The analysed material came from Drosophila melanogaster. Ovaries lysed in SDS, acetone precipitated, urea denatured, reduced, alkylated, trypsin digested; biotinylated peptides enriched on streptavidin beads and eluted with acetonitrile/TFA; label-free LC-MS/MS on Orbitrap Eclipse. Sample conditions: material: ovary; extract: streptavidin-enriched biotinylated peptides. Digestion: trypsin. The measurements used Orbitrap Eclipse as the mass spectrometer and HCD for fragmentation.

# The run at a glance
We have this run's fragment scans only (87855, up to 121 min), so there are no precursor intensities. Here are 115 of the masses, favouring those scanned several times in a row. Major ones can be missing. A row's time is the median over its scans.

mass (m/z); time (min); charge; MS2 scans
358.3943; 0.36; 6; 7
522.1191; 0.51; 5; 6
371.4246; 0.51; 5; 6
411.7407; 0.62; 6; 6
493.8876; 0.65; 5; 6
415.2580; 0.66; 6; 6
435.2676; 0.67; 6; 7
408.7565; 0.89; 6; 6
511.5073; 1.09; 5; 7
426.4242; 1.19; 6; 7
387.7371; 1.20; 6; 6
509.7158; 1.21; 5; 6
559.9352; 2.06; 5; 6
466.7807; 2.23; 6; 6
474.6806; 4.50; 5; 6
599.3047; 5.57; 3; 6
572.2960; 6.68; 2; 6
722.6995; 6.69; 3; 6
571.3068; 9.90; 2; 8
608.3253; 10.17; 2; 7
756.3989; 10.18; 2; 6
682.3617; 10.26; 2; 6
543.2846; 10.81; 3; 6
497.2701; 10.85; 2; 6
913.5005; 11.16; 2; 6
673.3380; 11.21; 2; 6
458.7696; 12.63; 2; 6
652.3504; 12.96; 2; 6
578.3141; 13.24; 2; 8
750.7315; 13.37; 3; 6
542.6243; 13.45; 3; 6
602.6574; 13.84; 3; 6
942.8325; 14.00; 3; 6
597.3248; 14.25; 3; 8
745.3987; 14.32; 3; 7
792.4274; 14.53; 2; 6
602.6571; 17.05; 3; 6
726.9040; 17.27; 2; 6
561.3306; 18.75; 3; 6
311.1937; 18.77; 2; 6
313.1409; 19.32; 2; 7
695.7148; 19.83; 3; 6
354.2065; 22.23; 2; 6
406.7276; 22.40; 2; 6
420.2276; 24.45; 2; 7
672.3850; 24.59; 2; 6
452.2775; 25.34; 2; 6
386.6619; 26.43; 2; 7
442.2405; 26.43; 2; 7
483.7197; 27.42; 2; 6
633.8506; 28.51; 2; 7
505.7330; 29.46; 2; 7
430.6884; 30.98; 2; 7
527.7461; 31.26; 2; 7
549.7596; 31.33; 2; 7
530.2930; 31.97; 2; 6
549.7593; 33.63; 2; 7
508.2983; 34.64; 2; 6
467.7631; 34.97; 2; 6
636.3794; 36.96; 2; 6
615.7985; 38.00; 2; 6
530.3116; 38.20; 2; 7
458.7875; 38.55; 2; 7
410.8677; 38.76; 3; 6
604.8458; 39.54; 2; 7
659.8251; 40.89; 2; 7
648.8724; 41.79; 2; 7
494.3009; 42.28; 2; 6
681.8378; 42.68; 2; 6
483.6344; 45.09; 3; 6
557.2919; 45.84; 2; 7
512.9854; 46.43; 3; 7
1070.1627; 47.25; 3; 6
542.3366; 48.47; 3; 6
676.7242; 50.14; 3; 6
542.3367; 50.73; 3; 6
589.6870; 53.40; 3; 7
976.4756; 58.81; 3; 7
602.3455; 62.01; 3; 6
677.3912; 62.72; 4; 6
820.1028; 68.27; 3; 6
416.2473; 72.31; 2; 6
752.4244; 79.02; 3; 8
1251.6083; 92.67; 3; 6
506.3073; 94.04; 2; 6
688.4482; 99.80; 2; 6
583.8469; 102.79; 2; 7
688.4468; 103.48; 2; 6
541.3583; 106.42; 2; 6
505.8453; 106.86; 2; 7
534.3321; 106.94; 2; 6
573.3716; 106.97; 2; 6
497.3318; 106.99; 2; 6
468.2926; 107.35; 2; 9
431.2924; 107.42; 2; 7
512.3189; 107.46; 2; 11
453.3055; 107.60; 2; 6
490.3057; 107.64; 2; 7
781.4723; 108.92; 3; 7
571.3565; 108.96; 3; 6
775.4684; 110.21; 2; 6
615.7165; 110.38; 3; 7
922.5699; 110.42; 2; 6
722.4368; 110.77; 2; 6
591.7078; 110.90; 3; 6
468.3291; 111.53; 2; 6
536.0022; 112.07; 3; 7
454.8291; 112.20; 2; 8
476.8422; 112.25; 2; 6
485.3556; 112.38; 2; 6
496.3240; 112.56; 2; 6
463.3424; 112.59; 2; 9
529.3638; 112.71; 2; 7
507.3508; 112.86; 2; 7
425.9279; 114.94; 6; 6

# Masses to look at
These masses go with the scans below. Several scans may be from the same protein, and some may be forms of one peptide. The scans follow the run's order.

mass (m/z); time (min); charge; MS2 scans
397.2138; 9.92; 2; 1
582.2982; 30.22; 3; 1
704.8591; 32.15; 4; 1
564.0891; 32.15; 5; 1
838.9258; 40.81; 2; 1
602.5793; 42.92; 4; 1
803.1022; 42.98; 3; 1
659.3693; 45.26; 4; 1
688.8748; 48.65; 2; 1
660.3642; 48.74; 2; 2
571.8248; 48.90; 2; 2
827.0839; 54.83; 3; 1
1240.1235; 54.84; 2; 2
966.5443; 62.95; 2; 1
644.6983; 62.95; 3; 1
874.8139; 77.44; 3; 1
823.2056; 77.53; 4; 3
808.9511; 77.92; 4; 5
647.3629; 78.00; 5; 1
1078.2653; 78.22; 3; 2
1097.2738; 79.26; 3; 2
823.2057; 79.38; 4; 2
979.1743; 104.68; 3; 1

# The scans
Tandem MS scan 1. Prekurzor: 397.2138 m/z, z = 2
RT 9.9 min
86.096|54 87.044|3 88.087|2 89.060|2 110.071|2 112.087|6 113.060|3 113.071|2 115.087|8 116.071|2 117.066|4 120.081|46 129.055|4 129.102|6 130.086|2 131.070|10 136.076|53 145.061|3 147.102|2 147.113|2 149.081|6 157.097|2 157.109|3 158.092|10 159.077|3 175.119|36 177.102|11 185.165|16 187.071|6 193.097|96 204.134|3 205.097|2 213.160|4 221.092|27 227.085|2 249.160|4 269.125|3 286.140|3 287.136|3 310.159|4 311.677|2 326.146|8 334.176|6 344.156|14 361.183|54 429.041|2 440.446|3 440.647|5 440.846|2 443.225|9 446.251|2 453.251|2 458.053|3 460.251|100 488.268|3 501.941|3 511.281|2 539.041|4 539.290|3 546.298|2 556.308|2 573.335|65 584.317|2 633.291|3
Candidate sequences:
1. GYIVGER (prob. 90%)
Source protein: Vitellogenin-2 (Yp2, P02844)
Ions assigned:
  86.10 immonium L/I
  112.09 immonium R-NH3
  129.10 internal-VG-CO
  136.08 immonium Y
  157.10 internal-VG
  157.11 y1-H2O
  158.09 y1-NH3
  159.08 internal-GE-CO
  175.12 y1
  185.17 internal-IV-CO
  187.07 internal-GE
  193.10 a2
  213.16 internal-IV
  221.09 b2
  286.14 internal-VGE
  287.14 y2-NH3
  334.18 b3
  344.16 y3-NH3
  361.18 y3
  443.23 y4-NH3
  460.25 y4
  556.31 y5-NH3
  573.34 y5

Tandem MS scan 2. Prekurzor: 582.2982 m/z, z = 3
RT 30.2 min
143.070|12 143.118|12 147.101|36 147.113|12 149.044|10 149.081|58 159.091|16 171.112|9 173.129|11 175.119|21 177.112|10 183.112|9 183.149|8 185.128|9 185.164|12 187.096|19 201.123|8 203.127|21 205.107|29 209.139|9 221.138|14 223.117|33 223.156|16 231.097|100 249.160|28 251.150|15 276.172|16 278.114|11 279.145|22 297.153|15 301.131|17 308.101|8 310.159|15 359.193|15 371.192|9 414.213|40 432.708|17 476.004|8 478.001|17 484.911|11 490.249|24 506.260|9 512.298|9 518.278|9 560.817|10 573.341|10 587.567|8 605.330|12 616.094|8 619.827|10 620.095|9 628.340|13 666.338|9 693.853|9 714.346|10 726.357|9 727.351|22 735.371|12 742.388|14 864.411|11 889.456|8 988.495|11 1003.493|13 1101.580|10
Candidate sequences:
1. LYHLSQFNHVFKPD (prob. 99%)
Source protein: Vitellogenin-2 (Yp2, P02844)
Ions assigned:
  231.10 y2
  249.16 a2
  359.19 y3
  414.21 b3
  490.25 y12 3+
  506.26 y4
  512.30 internal-HVFK
  605.33 y5
  666.34 y11 2+
  693.85 b11 2+
  726.36 y12-NH3 2+
  742.39 b6
  889.46 b7
  1003.49 b8

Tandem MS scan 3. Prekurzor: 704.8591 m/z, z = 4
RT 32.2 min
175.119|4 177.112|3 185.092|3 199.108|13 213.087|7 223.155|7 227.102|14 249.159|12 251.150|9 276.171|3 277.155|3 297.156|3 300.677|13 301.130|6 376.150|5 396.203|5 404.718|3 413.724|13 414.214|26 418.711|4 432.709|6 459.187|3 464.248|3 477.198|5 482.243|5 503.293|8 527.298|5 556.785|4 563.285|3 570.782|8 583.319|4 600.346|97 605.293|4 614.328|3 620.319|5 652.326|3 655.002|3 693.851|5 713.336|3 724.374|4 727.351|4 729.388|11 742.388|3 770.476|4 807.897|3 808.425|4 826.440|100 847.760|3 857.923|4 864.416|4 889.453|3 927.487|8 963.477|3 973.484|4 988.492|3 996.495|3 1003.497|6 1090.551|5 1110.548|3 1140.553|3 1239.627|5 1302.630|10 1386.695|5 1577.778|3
Relative to scan 2, this peptide measures about 1071.53 Da heavier. Recurring here: that scan's b3, b6, b7, b8 and b11 2+. Shifted by that mass: that scan's y2 to 1302.63 (y11 here).
Candidate sequences:
1. LYHLSQFNHVFKPDYTPEPSQIR (prob. 99%)
Source protein: Vitellogenin-2 (Yp2, P02844)
Ions assigned:
  175.12 y1
  185.09 internal-PS
  199.11 internal-TP
  213.09 internal-PD
  223.16 internal-HL-CO
  227.10 internal-PE
  249.16 a2
  251.15 internal-HL
  276.17 internal-FK
  277.16 b2
  300.68 y5 2+
  301.13 internal-YH
  376.15 internal-PDY
  396.20 b3-H2O
  404.72 y7-H2O 2+
  413.72 y7 2+
  414.21 b3
  464.25 y8 2+
  477.20 internal-PDYT
  503.29 y4
  527.30 b4
  570.78 b9 2+
  583.32 y5-NH3
  600.35 y5
  614.33 b5
  620.32 b10 2+
  652.33 internal-PEPSQI
  693.85 b11 2+
  724.37 b6-H2O
  729.39 y6
  742.39 b6
  808.43 y7-H2O
  826.44 y7
  889.45 b7
  927.49 y8
  1003.50 b8
  1090.55 y9
  1140.55 b9
  1239.63 b10
  1302.63 y11
  1386.70 b11

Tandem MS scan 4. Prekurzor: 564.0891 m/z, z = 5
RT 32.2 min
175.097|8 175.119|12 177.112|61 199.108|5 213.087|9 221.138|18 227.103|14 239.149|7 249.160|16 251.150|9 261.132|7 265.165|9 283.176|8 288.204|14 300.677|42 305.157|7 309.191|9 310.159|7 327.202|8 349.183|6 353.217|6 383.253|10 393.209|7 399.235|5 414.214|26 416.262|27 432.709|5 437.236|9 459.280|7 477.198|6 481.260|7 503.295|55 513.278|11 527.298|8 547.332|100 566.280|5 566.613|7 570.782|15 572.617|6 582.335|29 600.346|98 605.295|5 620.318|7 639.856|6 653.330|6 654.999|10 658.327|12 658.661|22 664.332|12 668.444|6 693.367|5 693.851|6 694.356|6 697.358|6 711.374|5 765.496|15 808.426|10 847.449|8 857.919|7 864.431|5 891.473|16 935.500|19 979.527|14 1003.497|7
The same neutral mass as scan 3, at another charge and at about the same time. The peaks in common include that scan's b8, b9 2+, b10 2+, b11 2+, y1, y4, y5 and y5 2+.
Candidate sequences:
1. LYHLSQFNHVFKPDYTPEPSQIR (prob. 99%)
Source protein: Vitellogenin-2 (Yp2, P02844)
Ions assigned:
  175.12 y1
  199.11 internal-TP
  213.09 internal-PD
  227.10 internal-PE
  249.16 a2
  251.15 internal-HL
  288.20 y2
  300.68 y5 2+
  399.24 y3-NH3
  414.21 b3
  416.26 y3
  477.20 internal-PDYT
  503.30 y4
  527.30 b4
  570.78 b9 2+
  582.34 y5-H2O
  600.35 y5
  620.32 b10 2+
  664.33 b16 3+
  693.85 b11 2+
  694.36 b11 2+ isotope
  711.37 y6-H2O
  808.43 y7-H2O
  1003.50 b8

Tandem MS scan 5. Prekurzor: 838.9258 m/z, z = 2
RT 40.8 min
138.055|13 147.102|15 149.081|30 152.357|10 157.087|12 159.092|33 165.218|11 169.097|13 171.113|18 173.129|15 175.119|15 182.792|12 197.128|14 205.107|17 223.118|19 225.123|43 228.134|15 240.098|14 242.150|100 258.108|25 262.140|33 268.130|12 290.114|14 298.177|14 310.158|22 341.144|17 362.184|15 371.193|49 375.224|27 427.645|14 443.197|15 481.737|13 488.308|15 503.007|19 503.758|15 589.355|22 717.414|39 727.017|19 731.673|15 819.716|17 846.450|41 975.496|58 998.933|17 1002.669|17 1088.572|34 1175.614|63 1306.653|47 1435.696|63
Candidate sequences:
1. LQEMSLEEGATLLDK (prob. 99%)
Source protein: Vitellogenin-2 (Yp2, P02844)
Ions assigned:
  225.12 b2-NH3
  240.10 internal-QE-H2O
  242.15 b2
  258.11 internal-QE
  262.14 y2
  371.19 b3
  375.22 y3
  488.31 y4
  589.36 y5
  717.41 y7
  846.45 y8
  975.50 y9
  1088.57 y10
  1175.61 y11
  1306.65 y12
  1435.70 y13

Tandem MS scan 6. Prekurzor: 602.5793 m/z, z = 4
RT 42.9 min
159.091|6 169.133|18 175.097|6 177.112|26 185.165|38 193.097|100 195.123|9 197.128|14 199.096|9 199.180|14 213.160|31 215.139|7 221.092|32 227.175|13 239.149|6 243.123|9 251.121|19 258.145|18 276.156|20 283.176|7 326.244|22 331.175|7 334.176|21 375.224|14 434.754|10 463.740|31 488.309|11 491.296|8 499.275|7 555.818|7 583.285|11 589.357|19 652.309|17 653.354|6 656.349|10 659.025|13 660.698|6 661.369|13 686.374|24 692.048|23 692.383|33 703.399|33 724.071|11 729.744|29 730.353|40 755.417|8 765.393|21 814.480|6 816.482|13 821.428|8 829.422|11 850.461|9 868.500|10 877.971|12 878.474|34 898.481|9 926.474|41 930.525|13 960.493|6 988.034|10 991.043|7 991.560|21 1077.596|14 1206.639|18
Candidate sequences:
1. GYIVGERGQKIEFNLNTLVEK (prob. 99%)
Source protein: Vitellogenin-2 (Yp2, P02844)
Ions assigned:
  193.10 a2
  221.09 b2
  258.15 y2-H2O
  276.16 y2
  334.18 b3
  375.22 y3
  488.31 y4
  589.36 y5
  659.03 y17 3+
  686.37 y6-NH3
  692.05 y18 3+
  692.38 y18 3+ isotope
  703.40 y6
  729.74 y19 3+
  816.48 y7
  930.53 y8
  960.49 b9
  988.03 y17 2+
  1077.60 y9
  1206.64 y10

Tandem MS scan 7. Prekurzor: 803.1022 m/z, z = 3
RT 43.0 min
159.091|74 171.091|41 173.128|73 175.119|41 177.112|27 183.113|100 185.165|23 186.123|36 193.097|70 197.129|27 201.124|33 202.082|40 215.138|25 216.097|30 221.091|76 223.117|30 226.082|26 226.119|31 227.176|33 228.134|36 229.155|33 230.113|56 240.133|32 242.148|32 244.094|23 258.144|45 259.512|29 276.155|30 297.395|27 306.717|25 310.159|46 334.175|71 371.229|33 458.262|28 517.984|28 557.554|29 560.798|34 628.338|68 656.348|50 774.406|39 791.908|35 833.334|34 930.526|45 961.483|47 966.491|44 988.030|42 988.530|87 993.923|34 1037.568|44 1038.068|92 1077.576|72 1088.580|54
The same neutral mass as scan 6, at another charge and at about the same time. The peaks in common include scan 6's b2, b3, y2, y8 and y17 2+.
Candidate sequences:
1. GYIVGERGQKIEFNLNTLVEK (prob. 90%)
Source protein: Vitellogenin-2 (Yp2, P02844)
Ions assigned:
  193.10 a2
  221.09 b2
  258.14 y2-H2O
  276.16 y2
  334.18 b3
  371.23 internal-KIE
  930.53 y8
  988.03 y17 2+
  988.53 y17 2+ isotope
  1037.57 y18 2+
  1038.07 y18 2+ isotope
  1088.58 b10

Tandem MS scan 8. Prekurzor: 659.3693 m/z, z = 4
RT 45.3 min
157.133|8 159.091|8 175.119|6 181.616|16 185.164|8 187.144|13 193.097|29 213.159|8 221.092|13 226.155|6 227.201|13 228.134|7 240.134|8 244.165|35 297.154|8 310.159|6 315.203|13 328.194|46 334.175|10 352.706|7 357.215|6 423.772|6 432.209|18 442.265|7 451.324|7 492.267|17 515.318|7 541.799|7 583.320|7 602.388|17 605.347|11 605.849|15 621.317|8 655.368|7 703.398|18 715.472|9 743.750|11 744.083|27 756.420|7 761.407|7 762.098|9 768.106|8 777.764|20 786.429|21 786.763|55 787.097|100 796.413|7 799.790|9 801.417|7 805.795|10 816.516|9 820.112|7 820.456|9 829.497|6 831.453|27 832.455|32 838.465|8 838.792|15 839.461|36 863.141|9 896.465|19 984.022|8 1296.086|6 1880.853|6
Compared with scan 6, the neutral mass is about 227.16 Da heavier. Shared peaks include that scan's b2 and b3. Shifted by that mass: scan 6's y3 to 602.39 (y5 here), y4 to 715.47 (y6 here), y5 to 816.52 (y7 here).
Candidate sequences:
1. GYIVGERGQKIEFNLNTLVEKVK (prob. 85%)
Source protein: Vitellogenin-2 (Yp2, P02844)
Ions assigned:
  193.10 a2
  221.09 b2
  334.18 b3
  602.39 y5
  715.47 y6
  796.41 b14 2+
  816.52 y7

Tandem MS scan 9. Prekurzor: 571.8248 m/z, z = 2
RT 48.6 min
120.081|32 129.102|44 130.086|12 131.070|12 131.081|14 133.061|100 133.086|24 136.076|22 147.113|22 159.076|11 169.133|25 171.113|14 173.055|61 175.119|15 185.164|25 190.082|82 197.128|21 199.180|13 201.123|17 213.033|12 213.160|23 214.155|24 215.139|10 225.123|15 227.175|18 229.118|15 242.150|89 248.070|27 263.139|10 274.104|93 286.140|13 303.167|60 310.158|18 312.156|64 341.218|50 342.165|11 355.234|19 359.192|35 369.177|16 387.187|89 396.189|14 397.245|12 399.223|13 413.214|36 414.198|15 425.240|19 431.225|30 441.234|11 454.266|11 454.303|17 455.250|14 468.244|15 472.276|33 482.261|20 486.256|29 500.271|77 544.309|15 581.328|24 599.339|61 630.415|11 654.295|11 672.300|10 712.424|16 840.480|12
Candidate sequences:
1. TGDLIVIQLGN (prob. 99%)
Source protein: Vitellogenin-2 (Yp2, P02844)
Ions assigned:
  131.08 a2
  133.06 y1
  159.08 b2
  171.11 internal-LG
  173.06 y2-NH3
  185.16 internal-IV-CO
  190.08 y2
  199.18 internal-LI-CO
  201.12 internal-DL-CO
  213.16 internal-IV
  214.16 internal-IQ-CO
  227.18 internal-LI
  229.12 internal-DL
  242.15 internal-IQ
  274.10 b3
  286.14 y3-NH3
  303.17 y3
  341.22 internal-VIQ
  355.23 internal-IQL
  359.19 a4
  369.18 b4-H2O
  387.19 b4
  399.22 internal-GDLI
  413.21 y4-H2O
  414.20 y4-NH3
  431.23 y4
  454.30 internal-IVIQ
  472.28 a5
  482.26 b5-H2O
  500.27 b5
  544.31 y5
  581.33 b6-H2O
  599.34 b6
  712.42 b7
  840.48 b8

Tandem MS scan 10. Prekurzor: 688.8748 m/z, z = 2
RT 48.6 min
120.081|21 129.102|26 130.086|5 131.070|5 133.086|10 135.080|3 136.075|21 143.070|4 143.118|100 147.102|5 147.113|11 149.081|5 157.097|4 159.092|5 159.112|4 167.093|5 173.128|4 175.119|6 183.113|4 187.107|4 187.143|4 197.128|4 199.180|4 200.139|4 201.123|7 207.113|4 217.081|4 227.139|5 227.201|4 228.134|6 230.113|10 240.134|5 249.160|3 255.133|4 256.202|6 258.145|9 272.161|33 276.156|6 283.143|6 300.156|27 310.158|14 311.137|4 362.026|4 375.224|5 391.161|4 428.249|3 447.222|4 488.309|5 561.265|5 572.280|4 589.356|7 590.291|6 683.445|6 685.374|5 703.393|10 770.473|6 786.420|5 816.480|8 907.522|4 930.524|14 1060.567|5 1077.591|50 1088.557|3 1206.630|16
Compared with scan 6, the neutral mass is about 1030.55 Da lighter. Recurring here: that scan's y3, y4, y5, y6, y7, y8, y9 and y10.
Candidate sequences:
1. [Carbamidomethyl]-IEFNLNTLVEK (prob. 80%)
Source protein: Vitellogenin-2 (Yp2, P02844), if the peptide is right
Ions assigned:
  120.08 immonium F
  129.10 y1-H2O
  130.09 y1-NH3
  143.12 a1
  147.11 y1
  200.14 internal-NL-CO
  228.13 internal-NL
  258.15 y2-H2O
  272.16 a2
  276.16 y2
  300.16 b2
  375.22 y3
  391.16 internal-EFN
  428.25 internal-NTLV
  447.22 b3
  488.31 y4
  561.27 b4
  589.36 y5
  703.39 y6
  816.48 y7
  930.52 y8
  1060.57 y9-NH3
  1077.59 y9
  1206.63 y10

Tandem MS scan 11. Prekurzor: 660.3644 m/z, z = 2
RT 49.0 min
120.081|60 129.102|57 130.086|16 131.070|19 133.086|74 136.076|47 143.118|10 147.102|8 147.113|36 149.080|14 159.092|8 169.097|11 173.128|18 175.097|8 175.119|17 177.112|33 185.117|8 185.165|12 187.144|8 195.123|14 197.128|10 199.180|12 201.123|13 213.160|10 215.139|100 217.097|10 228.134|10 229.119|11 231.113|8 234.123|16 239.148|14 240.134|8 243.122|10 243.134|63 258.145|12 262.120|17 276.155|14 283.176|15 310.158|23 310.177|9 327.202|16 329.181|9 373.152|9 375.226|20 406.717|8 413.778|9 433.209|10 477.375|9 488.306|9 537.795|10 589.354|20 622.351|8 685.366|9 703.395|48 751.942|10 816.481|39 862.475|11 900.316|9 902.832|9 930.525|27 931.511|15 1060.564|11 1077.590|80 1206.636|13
Against scan 6, the neutral mass is about 1087.57 Da lighter. Shared peaks include that scan's y3, y4, y5, y6, y7, y8, y9 and y10.
Candidate sequences:
1. IEFNLNTLVEK (prob. 99%)
Source protein: Vitellogenin-2 (Yp2, P02844)
Ions assigned:
  120.08 immonium F
  129.10 y1-H2O
  130.09 y1-NH3
  147.11 y1
  185.17 internal-LV-CO
  201.12 internal-VE-CO
  213.16 internal-LV
  215.14 a2
  228.13 internal-NL
  229.12 internal-VE
  234.12 internal-FN-CO
  243.13 b2
  258.15 y2-H2O
  262.12 internal-FN
  276.16 y2
  329.18 internal-LNT
  375.23 y3
  488.31 y4
  589.35 y5
  703.40 y6
  816.48 y7
  930.53 y8
  1060.56 y9-NH3
  1077.59 y9
  1206.64 y10

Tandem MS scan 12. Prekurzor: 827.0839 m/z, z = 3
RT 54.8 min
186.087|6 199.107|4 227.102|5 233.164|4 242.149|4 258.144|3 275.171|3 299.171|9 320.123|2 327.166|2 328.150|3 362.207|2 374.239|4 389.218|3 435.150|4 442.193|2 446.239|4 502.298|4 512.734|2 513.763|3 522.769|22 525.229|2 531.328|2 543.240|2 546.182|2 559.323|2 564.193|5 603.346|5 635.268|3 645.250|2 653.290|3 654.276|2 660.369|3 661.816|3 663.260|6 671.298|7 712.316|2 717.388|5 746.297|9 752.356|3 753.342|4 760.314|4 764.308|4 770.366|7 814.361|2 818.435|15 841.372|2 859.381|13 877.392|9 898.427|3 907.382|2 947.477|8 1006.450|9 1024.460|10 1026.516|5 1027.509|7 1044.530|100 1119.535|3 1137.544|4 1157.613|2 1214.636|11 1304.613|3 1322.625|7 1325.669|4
Candidate sequences:
1. FGDDEVTIFIQGLPETNTQVQK (prob. 99%)
Source protein: Vitellogenin-2 (Yp2, P02844)
Ions assigned:
  186.09 internal-QG
  199.11 internal-PE-CO
  227.10 internal-PE
  242.15 internal-IQ
  258.14 y2-NH3
  275.17 y2
  299.17 internal-IQG
  320.12 b3
  328.15 internal-PET
  362.21 internal-TIF
  374.24 y3
  389.22 internal-FIQ
  435.15 b4
  442.19 internal-PETN
  446.24 internal-FIQG
  502.30 y4
  513.76 y9-H2O 2+
  522.77 y9 2+
  543.24 internal-PETNT
  546.18 b5-H2O
  564.19 b5
  603.35 y5
  635.27 a6
  645.25 b6-H2O
  663.26 b6
  671.30 internal-PETNTQ
  717.39 y6
  746.30 b7-H2O
  764.31 b7
  818.44 y7
  859.38 b8-H2O
  877.39 b8
  947.48 y8
  1006.45 b9-H2O
  1024.46 b9
  1026.52 y9-H2O
  1027.51 y9-NH3
  1044.53 y9
  1119.54 b10-H2O
  1137.54 b10
  1157.61 y10
  1214.64 y11
  1304.61 b12-H2O
  1322.63 b12
  1325.67 y12-NH3

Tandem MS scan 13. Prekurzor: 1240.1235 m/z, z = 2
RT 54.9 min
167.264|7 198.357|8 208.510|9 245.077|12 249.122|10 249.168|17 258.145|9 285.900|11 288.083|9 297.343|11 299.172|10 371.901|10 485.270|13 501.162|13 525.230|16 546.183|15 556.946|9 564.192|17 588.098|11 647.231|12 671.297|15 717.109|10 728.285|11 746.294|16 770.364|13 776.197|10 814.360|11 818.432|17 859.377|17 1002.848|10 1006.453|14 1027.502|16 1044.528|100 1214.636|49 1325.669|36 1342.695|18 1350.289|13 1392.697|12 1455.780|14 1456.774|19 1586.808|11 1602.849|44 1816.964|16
Same neutral mass as scan 12, at another charge and at about the same time. Shared peaks include scan 12's b5, y7, y9 and y11.
Candidate sequences:
1. FGDDEVTIFIQGLPETNTQVQK (prob. 90%)
Source protein: Vitellogenin-2 (Yp2, P02844)
Ions assigned:
  245.08 internal-DE
  258.15 y2-NH3
  288.08 internal-GDD
  299.17 internal-IQG
  485.27 y4-NH3
  546.18 b5-H2O
  564.19 b5
  671.30 internal-PETNTQ
  746.29 b7-H2O
  818.43 y7
  859.38 b8-H2O
  1006.45 b9-H2O
  1027.50 y9-NH3
  1044.53 y9
  1214.64 y11
  1325.67 y12-NH3
  1342.70 y12
  1455.78 y13
  1456.77 y13 isotope
  1602.85 y14
  1816.96 y16

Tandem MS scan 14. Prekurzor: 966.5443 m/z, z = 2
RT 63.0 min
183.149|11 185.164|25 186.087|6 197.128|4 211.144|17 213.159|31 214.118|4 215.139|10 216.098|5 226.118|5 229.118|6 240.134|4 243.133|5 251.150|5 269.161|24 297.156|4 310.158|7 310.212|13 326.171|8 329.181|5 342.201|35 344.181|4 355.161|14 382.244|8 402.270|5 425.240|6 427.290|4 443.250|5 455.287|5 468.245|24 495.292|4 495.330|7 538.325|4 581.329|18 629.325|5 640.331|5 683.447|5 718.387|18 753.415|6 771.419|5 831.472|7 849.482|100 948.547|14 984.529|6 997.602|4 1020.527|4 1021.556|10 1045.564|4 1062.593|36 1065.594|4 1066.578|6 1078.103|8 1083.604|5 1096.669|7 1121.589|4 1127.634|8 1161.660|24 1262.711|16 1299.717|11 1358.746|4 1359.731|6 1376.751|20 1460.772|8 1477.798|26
Candidate sequences:
1. LVELTNTVNVPQEIIHL (prob. 99%)
Source protein: Vitellogenin-2 (Yp2, P02844)
Ions assigned:
  185.16 a2
  197.13 internal-VP
  213.16 b2
  214.12 internal-VN
  215.14 internal-LT
  216.10 internal-TN
  226.12 internal-PQ
  229.12 internal-VE
  243.13 internal-EL
  251.15 y2-H2O
  269.16 y2
  326.17 internal-ELT-H2O
  329.18 internal-LTN
  342.20 b3
  344.18 internal-ELT
  355.16 internal-PQE
  382.24 y3
  427.29 a4
  443.25 internal-VELT
  455.29 b4
  468.25 internal-PQEI
  495.33 y4
  538.33 b5-H2O
  581.33 y10 2+
  718.39 internal-PQEIIH
  753.42 b7-H2O
  771.42 b7
  831.47 y7-H2O
  849.48 y7
  948.55 y8
  984.53 b9
  1045.56 y9-NH3
  1062.59 y9
  1065.59 b10-H2O
  1066.58 b10-NH3
  1083.60 b10
  1161.66 y10
  1262.71 y11
  1358.75 y12-H2O
  1359.73 y12-NH3
  1376.75 y12
  1460.77 y13-NH3
  1477.80 y13

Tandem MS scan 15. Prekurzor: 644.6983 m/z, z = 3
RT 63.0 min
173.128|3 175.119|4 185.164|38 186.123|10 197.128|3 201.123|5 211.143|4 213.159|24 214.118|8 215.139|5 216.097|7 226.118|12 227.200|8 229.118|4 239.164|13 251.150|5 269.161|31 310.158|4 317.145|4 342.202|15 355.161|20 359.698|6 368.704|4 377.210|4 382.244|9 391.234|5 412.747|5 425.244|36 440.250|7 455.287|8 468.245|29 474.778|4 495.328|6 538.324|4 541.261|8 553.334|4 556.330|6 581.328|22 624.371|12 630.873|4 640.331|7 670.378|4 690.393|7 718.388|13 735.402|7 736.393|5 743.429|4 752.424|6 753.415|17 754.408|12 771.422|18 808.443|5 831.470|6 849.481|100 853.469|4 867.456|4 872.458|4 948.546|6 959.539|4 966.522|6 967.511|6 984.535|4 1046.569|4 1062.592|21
Same neutral mass as scan 14, in a different charge state and at about the same time. Recurring here: that scan's b9, y2, y3, y4, y7, y8, y9 and y10 2+.
Candidate sequences:
1. LVELTNTVNVPQEIIHL (prob. 99%)
Source protein: Vitellogenin-2 (Yp2, P02844)
Ions assigned:
  173.13 internal-TV-CO
  185.16 a2
  186.12 internal-VN-CO
  197.13 internal-VP
  201.12 internal-TV
  213.16 b2
  214.12 internal-VN
  215.14 internal-LT
  216.10 internal-TN
  226.12 internal-PQ
  229.12 internal-VE
  251.15 y2-H2O
  269.16 y2
  317.15 internal-TNT
  342.20 b3
  355.16 internal-PQE
  382.24 y3
  425.24 y7 2+
  455.29 b4
  468.25 internal-PQEI
  474.78 y8 2+
  495.33 y4
  538.32 b5-H2O
  556.33 b5
  581.33 y10 2+
  624.37 y5
  670.38 b6
  718.39 internal-PQEIIH
  735.40 y6-NH3
  743.43 a7
  752.42 y6
  753.42 b7-H2O
  771.42 b7
  831.47 y7-H2O
  849.48 y7
  853.47 b8-NH3
  948.55 y8
  966.52 b9-H2O
  967.51 b9-NH3
  984.54 b9
  1062.59 y9

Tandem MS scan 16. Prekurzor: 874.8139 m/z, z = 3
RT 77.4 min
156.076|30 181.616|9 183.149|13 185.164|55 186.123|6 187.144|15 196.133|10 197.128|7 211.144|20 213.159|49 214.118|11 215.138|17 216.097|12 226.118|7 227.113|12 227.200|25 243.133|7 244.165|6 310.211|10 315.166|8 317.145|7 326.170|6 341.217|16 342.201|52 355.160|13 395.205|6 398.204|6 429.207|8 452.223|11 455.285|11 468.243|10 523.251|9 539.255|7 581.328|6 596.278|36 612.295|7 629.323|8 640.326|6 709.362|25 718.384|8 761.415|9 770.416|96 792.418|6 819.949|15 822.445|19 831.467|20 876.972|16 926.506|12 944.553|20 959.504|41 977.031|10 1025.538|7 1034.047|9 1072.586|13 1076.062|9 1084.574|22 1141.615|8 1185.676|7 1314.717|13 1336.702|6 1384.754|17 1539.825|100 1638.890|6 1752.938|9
Against scan 14, the neutral mass is about 690.35 Da heavier. Recurring here: scan 14's b2, b3 and b4. Moved by the same mass: scan 14's y2 to 959.50 (y10 here), y3 to 1072.59 (y11 here), y4 to 1185.68 (y12 here), y7 to 1539.83 (y15 here), y8 to 1638.89 (y16 here).
Candidate sequences:
1. LVELTNTVNVPQEIIHLIGSGPAAH (prob. 99%)
Source protein: Vitellogenin-2 (Yp2, P02844)
Ions assigned:
  156.08 y1
  185.16 a2
  186.12 internal-VN-CO
  187.14 internal-LT-CO
  197.13 internal-VP
  213.16 b2
  214.12 internal-VN
  215.14 internal-LT
  216.10 internal-TN
  226.12 internal-PQ
  227.11 y2
  243.13 internal-EL
  315.17 internal-NTV
  317.15 internal-TNT
  342.20 b3
  355.16 internal-PQE
  395.21 y4
  429.21 internal-NTVN
  452.22 y5
  455.29 b4
  468.24 internal-PQEI
  539.26 y6
  581.33 internal-PQEII
  596.28 y7
  709.36 y8
  718.38 internal-PQEIIH
  761.42 y15-H2O 2+
  770.42 y15 2+
  819.95 y16 2+
  822.45 y9
  876.97 y17 2+
  926.51 y18 2+
  959.50 y10
  977.03 y19 2+
  1025.54 y20-NH3 2+
  1034.05 y20 2+
  1072.59 y11
  1076.06 y21-NH3 2+
  1084.57 y21 2+
  1185.68 y12
  1314.72 y13
  1539.83 y15
  1638.89 y16
  1752.94 y17

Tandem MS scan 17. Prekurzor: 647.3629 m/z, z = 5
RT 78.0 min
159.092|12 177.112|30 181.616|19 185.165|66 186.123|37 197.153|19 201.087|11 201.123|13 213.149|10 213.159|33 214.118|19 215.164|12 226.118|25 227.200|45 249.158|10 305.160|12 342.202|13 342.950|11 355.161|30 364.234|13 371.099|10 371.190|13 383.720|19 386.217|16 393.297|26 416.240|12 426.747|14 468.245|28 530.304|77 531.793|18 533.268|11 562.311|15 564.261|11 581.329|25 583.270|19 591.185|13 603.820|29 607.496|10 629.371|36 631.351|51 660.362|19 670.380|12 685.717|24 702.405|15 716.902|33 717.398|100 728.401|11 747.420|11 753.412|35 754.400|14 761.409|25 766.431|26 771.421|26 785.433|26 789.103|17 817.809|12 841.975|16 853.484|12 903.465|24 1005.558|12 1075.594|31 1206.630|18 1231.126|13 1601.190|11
Compared with scan 16, the neutral mass is about 610.36 Da heavier. Recurring here: that scan's b2 and b3. Shifted by that mass, divided by the ion's charge: scan 16's y1 to 766.43 (y8 here), y4 to 1005.56 (y11 here), y7 to 1206.63 (y14 here), y15 2+ to 1075.59 (y22 2+ here).
Candidate sequences:
1. LVELTNTVNVPQEIIHLIGSGPAAHVAGVAGR (prob. 90%)
Source protein: Vitellogenin-2 (Yp2, P02844)
Ions assigned:
  185.17 a2
  186.12 internal-VN-CO
  201.12 internal-TV
  213.16 b2
  214.12 internal-VN
  226.12 internal-PQ
  342.20 b3
  355.16 internal-PQE
  364.23 internal-IIH
  371.19 internal-QEI
  383.72 y8 2+
  468.25 internal-PQEI
  530.30 y6
  531.79 y12 2+
  581.33 internal-PQEII
  603.82 y14 2+
  629.37 y7
  660.36 y15 2+
  670.38 b6
  716.90 y16 2+
  717.40 y22 3+
  753.41 b7-H2O
  754.40 b7-NH3
  766.43 y8
  771.42 b7
  785.43 y17 2+
  841.98 y18 2+
  1005.56 y11
  1075.59 y22 2+
  1206.63 y14

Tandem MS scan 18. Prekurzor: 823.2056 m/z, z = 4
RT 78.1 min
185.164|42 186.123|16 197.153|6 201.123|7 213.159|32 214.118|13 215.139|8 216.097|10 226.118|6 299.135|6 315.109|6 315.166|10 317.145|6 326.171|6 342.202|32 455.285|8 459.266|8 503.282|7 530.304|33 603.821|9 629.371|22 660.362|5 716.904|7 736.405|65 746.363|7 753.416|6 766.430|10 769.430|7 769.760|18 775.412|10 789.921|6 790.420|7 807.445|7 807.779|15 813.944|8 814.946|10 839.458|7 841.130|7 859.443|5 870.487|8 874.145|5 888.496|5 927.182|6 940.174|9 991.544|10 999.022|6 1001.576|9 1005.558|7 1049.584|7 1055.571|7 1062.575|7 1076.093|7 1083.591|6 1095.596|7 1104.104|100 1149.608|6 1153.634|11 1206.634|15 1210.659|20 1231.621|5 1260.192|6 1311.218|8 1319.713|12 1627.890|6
Compared with scan 17, this peptide measures about 57.02 Da heavier. The peaks in common include scan 17's y6, y7, y8, y11, y14, y14 2+, y15 2+ and y16 2+. Shifted by that mass, divided by the ion's charge: that scan's y17 2+ to 813.94, y22 2+ to 1104.10, y22 3+ to 736.41.
Candidate sequences:
1. LVELTNTVNVPQEIIH[Carbamidomethyl]LIGSGPAAHVAGVAGR (prob. 90%)
Source protein: Vitellogenin-2 (Yp2, P02844)
Ions assigned:
  185.16 a2
  186.12 internal-VN-CO
  201.12 internal-TV
  213.16 b2
  214.12 internal-VN
  215.14 internal-LT
  216.10 internal-TN
  226.12 internal-PQ
  299.14 internal-GSGP
  315.17 internal-NTV
  317.15 internal-TNT
  342.20 b3
  455.29 b4
  459.27 y5
  503.28 y11 2+
  530.30 y6
  603.82 y14 2+
  629.37 y7
  660.36 y15 2+
  716.90 y16 2+
  736.41 y22 3+
  753.42 b7-H2O
  766.43 y8
  769.43 y23 3+
  769.76 y23 3+ isotope
  775.41 internal-PQEIIH[Carbamidomethyl]
  807.45 y24 3+
  807.78 y24 3+ isotope
  813.94 y17 2+
  870.49 b8
  874.15 y26 3+
  991.54 y20 2+
  1005.56 y11
  1055.57 y21 2+
  1062.58 y12
  1095.60 y22-NH3 2+
  1104.10 y22 2+
  1149.61 y13
  1153.63 y23 2+
  1206.63 y14
  1210.66 y24 2+
  1260.19 y25 2+
  1319.71 y15

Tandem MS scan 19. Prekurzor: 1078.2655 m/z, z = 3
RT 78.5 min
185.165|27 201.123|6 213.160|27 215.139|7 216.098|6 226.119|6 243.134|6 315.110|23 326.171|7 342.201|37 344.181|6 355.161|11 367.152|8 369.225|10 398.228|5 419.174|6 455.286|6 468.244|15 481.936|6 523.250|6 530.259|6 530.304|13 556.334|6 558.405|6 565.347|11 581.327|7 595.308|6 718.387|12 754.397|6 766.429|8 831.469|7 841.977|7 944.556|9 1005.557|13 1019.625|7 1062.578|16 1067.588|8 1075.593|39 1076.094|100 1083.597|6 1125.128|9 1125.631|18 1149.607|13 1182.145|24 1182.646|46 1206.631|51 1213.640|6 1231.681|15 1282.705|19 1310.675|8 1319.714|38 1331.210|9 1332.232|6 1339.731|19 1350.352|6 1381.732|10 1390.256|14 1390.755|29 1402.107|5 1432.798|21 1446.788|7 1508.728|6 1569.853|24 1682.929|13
The same neutral mass as scan 17, in a different charge state. Shared peaks include that scan's b2, b3, y6, y8, y11, y14, y18 2+ and y22 2+.
Candidate sequences:
1. LVELTNTVNVPQEIIHLIGSGPAAHVAGVAGR (prob. 99%)
Source protein: Vitellogenin-2 (Yp2, P02844)
Ions assigned:
  185.17 a2
  201.12 internal-TV
  213.16 b2
  215.14 internal-LT
  216.10 internal-TN
  226.12 internal-PQ
  243.13 internal-EL
  326.17 internal-ELT-H2O
  342.20 b3
  344.18 internal-ELT
  355.16 internal-PQE
  455.29 b4
  468.24 internal-PQEI
  530.30 y6
  556.33 b5
  581.33 internal-PQEII
  595.31 y14-NH3 2+
  718.39 internal-PQEIIH
  754.40 b7-NH3
  766.43 y8
  841.98 y18 2+
  1005.56 y11
  1062.58 y12
  1075.59 y22 2+
  1083.60 b10
  1125.13 y23 2+
  1125.63 y23 2+ isotope
  1149.61 y13
  1182.15 y24 2+
  1182.65 y24 2+ isotope
  1206.63 y14
  1231.68 y25 2+
  1319.71 y15
  1432.80 y16
  1569.85 y17
  1682.93 y18

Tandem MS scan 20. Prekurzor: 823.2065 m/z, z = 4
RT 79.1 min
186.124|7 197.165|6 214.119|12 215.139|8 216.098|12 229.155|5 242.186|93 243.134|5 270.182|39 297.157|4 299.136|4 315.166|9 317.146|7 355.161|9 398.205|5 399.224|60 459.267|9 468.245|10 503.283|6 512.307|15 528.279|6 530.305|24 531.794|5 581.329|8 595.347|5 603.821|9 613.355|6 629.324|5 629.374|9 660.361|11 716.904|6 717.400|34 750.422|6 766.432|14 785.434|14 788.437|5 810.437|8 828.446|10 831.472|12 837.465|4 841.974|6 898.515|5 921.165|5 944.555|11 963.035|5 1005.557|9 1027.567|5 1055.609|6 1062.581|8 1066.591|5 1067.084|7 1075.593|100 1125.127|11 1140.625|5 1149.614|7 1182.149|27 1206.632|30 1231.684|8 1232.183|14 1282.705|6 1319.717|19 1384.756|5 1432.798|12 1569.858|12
The same precursor as scan 18. A modification may sit on another residue here, which would move the fragments between the two sites. Shared peaks include that scan's y11 2+, y12, y13, y14, y14 2+, y15, y15 2+ and y16 2+.
Candidate sequences:
1. [Carbamidomethyl]-LVELTNTVNVPQEIIHLIGSGPAAHVAGVAGR (prob. 70%)
Source protein: Vitellogenin-2 (Yp2, P02844), if the peptide is right
Ions assigned:
  186.12 internal-VN-CO
  214.12 internal-VN
  215.14 internal-LT
  216.10 internal-TN
  242.19 a2
  243.13 internal-EL
  270.18 b2
  297.16 internal-GPAA
  299.14 internal-GSGP
  315.17 internal-NTV
  317.15 internal-TNT
  355.16 internal-PQE
  399.22 b3
  459.27 y5
  468.25 internal-PQEI
  503.28 y11 2+
  512.31 b4
  530.31 y6
  531.79 y12 2+
  581.33 internal-PQEII
  595.35 b5-H2O
  603.82 y14 2+
  613.36 b5
  629.37 y7
  660.36 y15 2+
  716.90 y16 2+
  717.40 y22 3+
  750.42 y23 3+
  766.43 y8
  785.43 y17 2+
  788.44 y24 3+
  810.44 b7-H2O
  828.45 b7
  837.47 y9
  841.97 y18 2+
  898.52 y19 2+
  963.04 y20 2+
  1005.56 y11
  1062.58 y12
  1066.59 y22-H2O 2+
  1067.08 y22-NH3 2+
  1075.59 y22 2+
  1125.13 y23 2+
  1140.63 b10
  1149.61 y13
  1182.15 y24 2+
  1206.63 y14
  1231.68 y25 2+
  1232.18 y25 2+ isotope
  1319.72 y15
  1432.80 y16
  1569.86 y17

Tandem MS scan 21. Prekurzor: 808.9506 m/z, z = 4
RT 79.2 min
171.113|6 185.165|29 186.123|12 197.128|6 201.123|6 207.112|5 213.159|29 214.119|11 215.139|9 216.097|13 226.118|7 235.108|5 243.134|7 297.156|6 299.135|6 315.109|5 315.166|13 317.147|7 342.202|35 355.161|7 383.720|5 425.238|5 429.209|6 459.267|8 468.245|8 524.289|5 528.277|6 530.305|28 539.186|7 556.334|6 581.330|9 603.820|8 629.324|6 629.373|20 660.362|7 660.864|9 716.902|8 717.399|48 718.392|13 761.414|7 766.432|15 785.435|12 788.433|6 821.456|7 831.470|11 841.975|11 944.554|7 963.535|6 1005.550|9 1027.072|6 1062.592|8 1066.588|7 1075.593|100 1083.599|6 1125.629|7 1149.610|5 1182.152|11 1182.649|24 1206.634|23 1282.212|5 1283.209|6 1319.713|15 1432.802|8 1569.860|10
The same neutral mass as scan 19, in a different charge state. Shared peaks include that scan's y13, y14, y15, y16, y17, y18 2+, y22 2+ and y24 2+.
Candidate sequences:
1. LVELTNTVNVPQEIIHLIGSGPAAHVAGVAGR (prob. 99%)
Source protein: Vitellogenin-2 (Yp2, P02844)
Ions assigned:
  171.11 internal-IG
  185.17 a2
  186.12 internal-VN-CO
  197.13 internal-VP
  201.12 internal-TV
  213.16 b2
  214.12 internal-VN
  215.14 internal-LT
  216.10 internal-TN
  226.12 internal-PQ
  243.13 internal-EL
  297.16 internal-GPAA
  299.14 internal-GSGP
  315.17 internal-NTV
  317.15 internal-TNT
  342.20 b3
  355.16 internal-PQE
  383.72 y8 2+
  429.21 internal-NTVN
  459.27 y5
  468.25 internal-PQEI
  530.31 y6
  556.33 b5
  581.33 internal-PQEII
  603.82 y14 2+
  629.37 y7
  660.36 y15 2+
  660.86 y15 2+ isotope
  716.90 y16 2+
  717.40 y22 3+
  718.39 internal-PQEIIH
  766.43 y8
  785.44 y17 2+
  788.43 y24 3+
  821.46 y25 3+
  841.98 y18 2+
  1005.55 y11
  1027.07 y21 2+
  1075.59 y22 2+
  1083.60 b10
  1149.61 y13
  1182.15 y24 2+
  1182.65 y24 2+ isotope
  1206.63 y14
  1282.21 y26 2+
  1319.71 y15
  1432.80 y16
  1569.86 y17

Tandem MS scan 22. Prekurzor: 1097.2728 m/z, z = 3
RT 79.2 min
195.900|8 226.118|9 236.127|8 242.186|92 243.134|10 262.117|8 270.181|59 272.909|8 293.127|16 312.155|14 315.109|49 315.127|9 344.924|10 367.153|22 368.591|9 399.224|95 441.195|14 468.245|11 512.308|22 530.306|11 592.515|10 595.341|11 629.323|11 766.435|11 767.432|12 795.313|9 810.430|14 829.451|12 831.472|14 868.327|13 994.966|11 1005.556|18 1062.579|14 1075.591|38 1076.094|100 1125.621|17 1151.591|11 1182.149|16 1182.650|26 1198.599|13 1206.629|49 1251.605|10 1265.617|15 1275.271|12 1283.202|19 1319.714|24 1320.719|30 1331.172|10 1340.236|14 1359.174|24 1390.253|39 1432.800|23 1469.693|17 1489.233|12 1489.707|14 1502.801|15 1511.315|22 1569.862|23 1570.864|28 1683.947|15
Candidate sequences:
1. [Carbamidomethyl]-LVELTNTVNVPQEIIHLIGSGPAAHVAGVAGR (prob. 35%)
Source protein: Vitellogenin-2 (Yp2, P02844), if the peptide is right
Ions assigned:
  226.12 internal-PQ
  242.19 a2
  243.13 internal-EL
  270.18 b2
  399.22 b3
  468.25 internal-PQEI
  512.31 b4
  530.31 y6
  595.34 b5-H2O
  766.44 y8
  810.43 b7-H2O
  1005.56 y11
  1062.58 y12
  1075.59 y22 2+
  1182.15 y24 2+
  1182.65 b22-H2O 2+
  1206.63 y14
  1319.71 y15
  1320.72 y15 isotope
  1432.80 y16
  1569.86 y17
  1570.86 y17 isotope

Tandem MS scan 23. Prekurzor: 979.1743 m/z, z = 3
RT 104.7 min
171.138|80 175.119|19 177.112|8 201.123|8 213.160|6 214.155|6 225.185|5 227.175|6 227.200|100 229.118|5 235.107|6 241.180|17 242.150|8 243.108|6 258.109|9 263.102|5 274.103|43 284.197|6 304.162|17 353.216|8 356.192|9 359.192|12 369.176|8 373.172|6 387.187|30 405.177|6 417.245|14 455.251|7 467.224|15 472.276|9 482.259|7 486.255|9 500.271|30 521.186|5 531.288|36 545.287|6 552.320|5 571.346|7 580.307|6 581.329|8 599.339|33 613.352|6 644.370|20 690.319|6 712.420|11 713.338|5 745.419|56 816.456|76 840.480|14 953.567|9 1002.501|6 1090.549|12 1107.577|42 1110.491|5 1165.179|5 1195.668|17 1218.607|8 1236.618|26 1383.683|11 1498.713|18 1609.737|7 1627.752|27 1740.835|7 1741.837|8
Relative to scan 9, the neutral mass is about 1792.87 Da heavier. Recurring here: scan 9's b3, b4, b5, b6, b7 and b8.
Candidate sequences:
1. TGDLIVIQLGNAIEDFEQYATLNIER (prob. 99%)
Source protein: Vitellogenin-2 (Yp2, P02844)
Ions assigned:
  175.12 y1
  201.12 internal-DL-CO
  213.16 internal-IV
  214.16 internal-IQ-CO
  227.18 internal-LI
  229.12 internal-DL
  235.11 internal-YA
  242.15 internal-IQ
  243.11 internal-GNA
  258.11 internal-EQ
  263.10 internal-DF
  274.10 b3
  304.16 y2
  356.19 internal-LGNA
  359.19 a4
  369.18 b4-H2O
  387.19 b4
  405.18 internal-FEQ
  417.25 y3
  472.28 a5
  482.26 b5-H2O
  500.27 b5
  521.19 internal-EDFE
  531.29 y4
  545.29 y9-H2O 2+
  571.35 a6
  581.33 b6-H2O
  599.34 b6
  644.37 y5
  712.42 b7
  745.42 y6
  816.46 y7
  840.48 b8
  953.57 b9
  1090.55 y9-NH3
  1107.58 y9
  1195.67 b12
  1236.62 y10
  1383.68 y11
  1498.71 y12
  1609.74 y13-H2O
  1627.75 y13
  1740.84 y14
  1741.84 y14 isotope

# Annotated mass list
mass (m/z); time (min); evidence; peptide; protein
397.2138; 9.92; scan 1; GYIVGER; Yp2
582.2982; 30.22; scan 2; LYHLSQFNHVFKPD; Yp2
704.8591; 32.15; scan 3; LYHLSQFNHVFKPDYTPEPSQIR; Yp2
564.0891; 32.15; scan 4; LYHLSQFNHVFKPDYTPEPSQIR; Yp2
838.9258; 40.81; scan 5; LQEMSLEEGATLLDK; Yp2
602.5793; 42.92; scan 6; GYIVGERGQKIEFNLNTLVEK; Yp2
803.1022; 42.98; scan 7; GYIVGERGQKIEFNLNTLVEK; Yp2
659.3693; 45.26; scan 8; GYIVGERGQKIEFNLNTLVEKVK; Yp2
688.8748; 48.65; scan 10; [Carbamidomethyl]-IEFNLNTLVEK (uncertain); Yp2, if the peptide is right
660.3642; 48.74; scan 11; IEFNLNTLVEK; Yp2
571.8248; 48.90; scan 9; TGDLIVIQLGN; Yp2
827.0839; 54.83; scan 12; FGDDEVTIFIQGLPETNTQVQK; Yp2
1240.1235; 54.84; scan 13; FGDDEVTIFIQGLPETNTQVQK; Yp2
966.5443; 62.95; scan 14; LVELTNTVNVPQEIIHL; Yp2
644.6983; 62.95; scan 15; LVELTNTVNVPQEIIHL; Yp2
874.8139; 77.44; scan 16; LVELTNTVNVPQEIIHLIGSGPAAH; Yp2
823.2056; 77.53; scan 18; LVELTNTVNVPQEIIH[Carbamidomethyl]LIGSGPAAHVAGVAGR; Yp2
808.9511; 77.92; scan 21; LVELTNTVNVPQEIIHLIGSGPAAHVAGVAGR; Yp2
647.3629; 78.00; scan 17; LVELTNTVNVPQEIIHLIGSGPAAHVAGVAGR; Yp2
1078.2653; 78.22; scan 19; LVELTNTVNVPQEIIHLIGSGPAAHVAGVAGR; Yp2
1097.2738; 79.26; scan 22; [Carbamidomethyl]-LVELTNTVNVPQEIIHLIGSGPAAHVAGVAGR (only a guess); Yp2, if the peptide is right
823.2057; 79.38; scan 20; [Carbamidomethyl]-LVELTNTVNVPQEIIHLIGSGPAAHVAGVAGR (uncertain); Yp2, if the peptide is right
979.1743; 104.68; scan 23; TGDLIVIQLGNAIEDFEQYATLNIER; Yp2

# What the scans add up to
- Scans 1, 2, 3, 4, 5, 6, 7, 8, 9, 11, 12, 13, 14, 15, 16, 17, 18, 19, 21 and 23: 13 peptides of Vitellogenin-2 (Yp2, P02844). These scans cover residues 63-123, 128-149, 202-227 and 236-267 of its 442 residues. Scans 10, 20 and 22 may belong here too.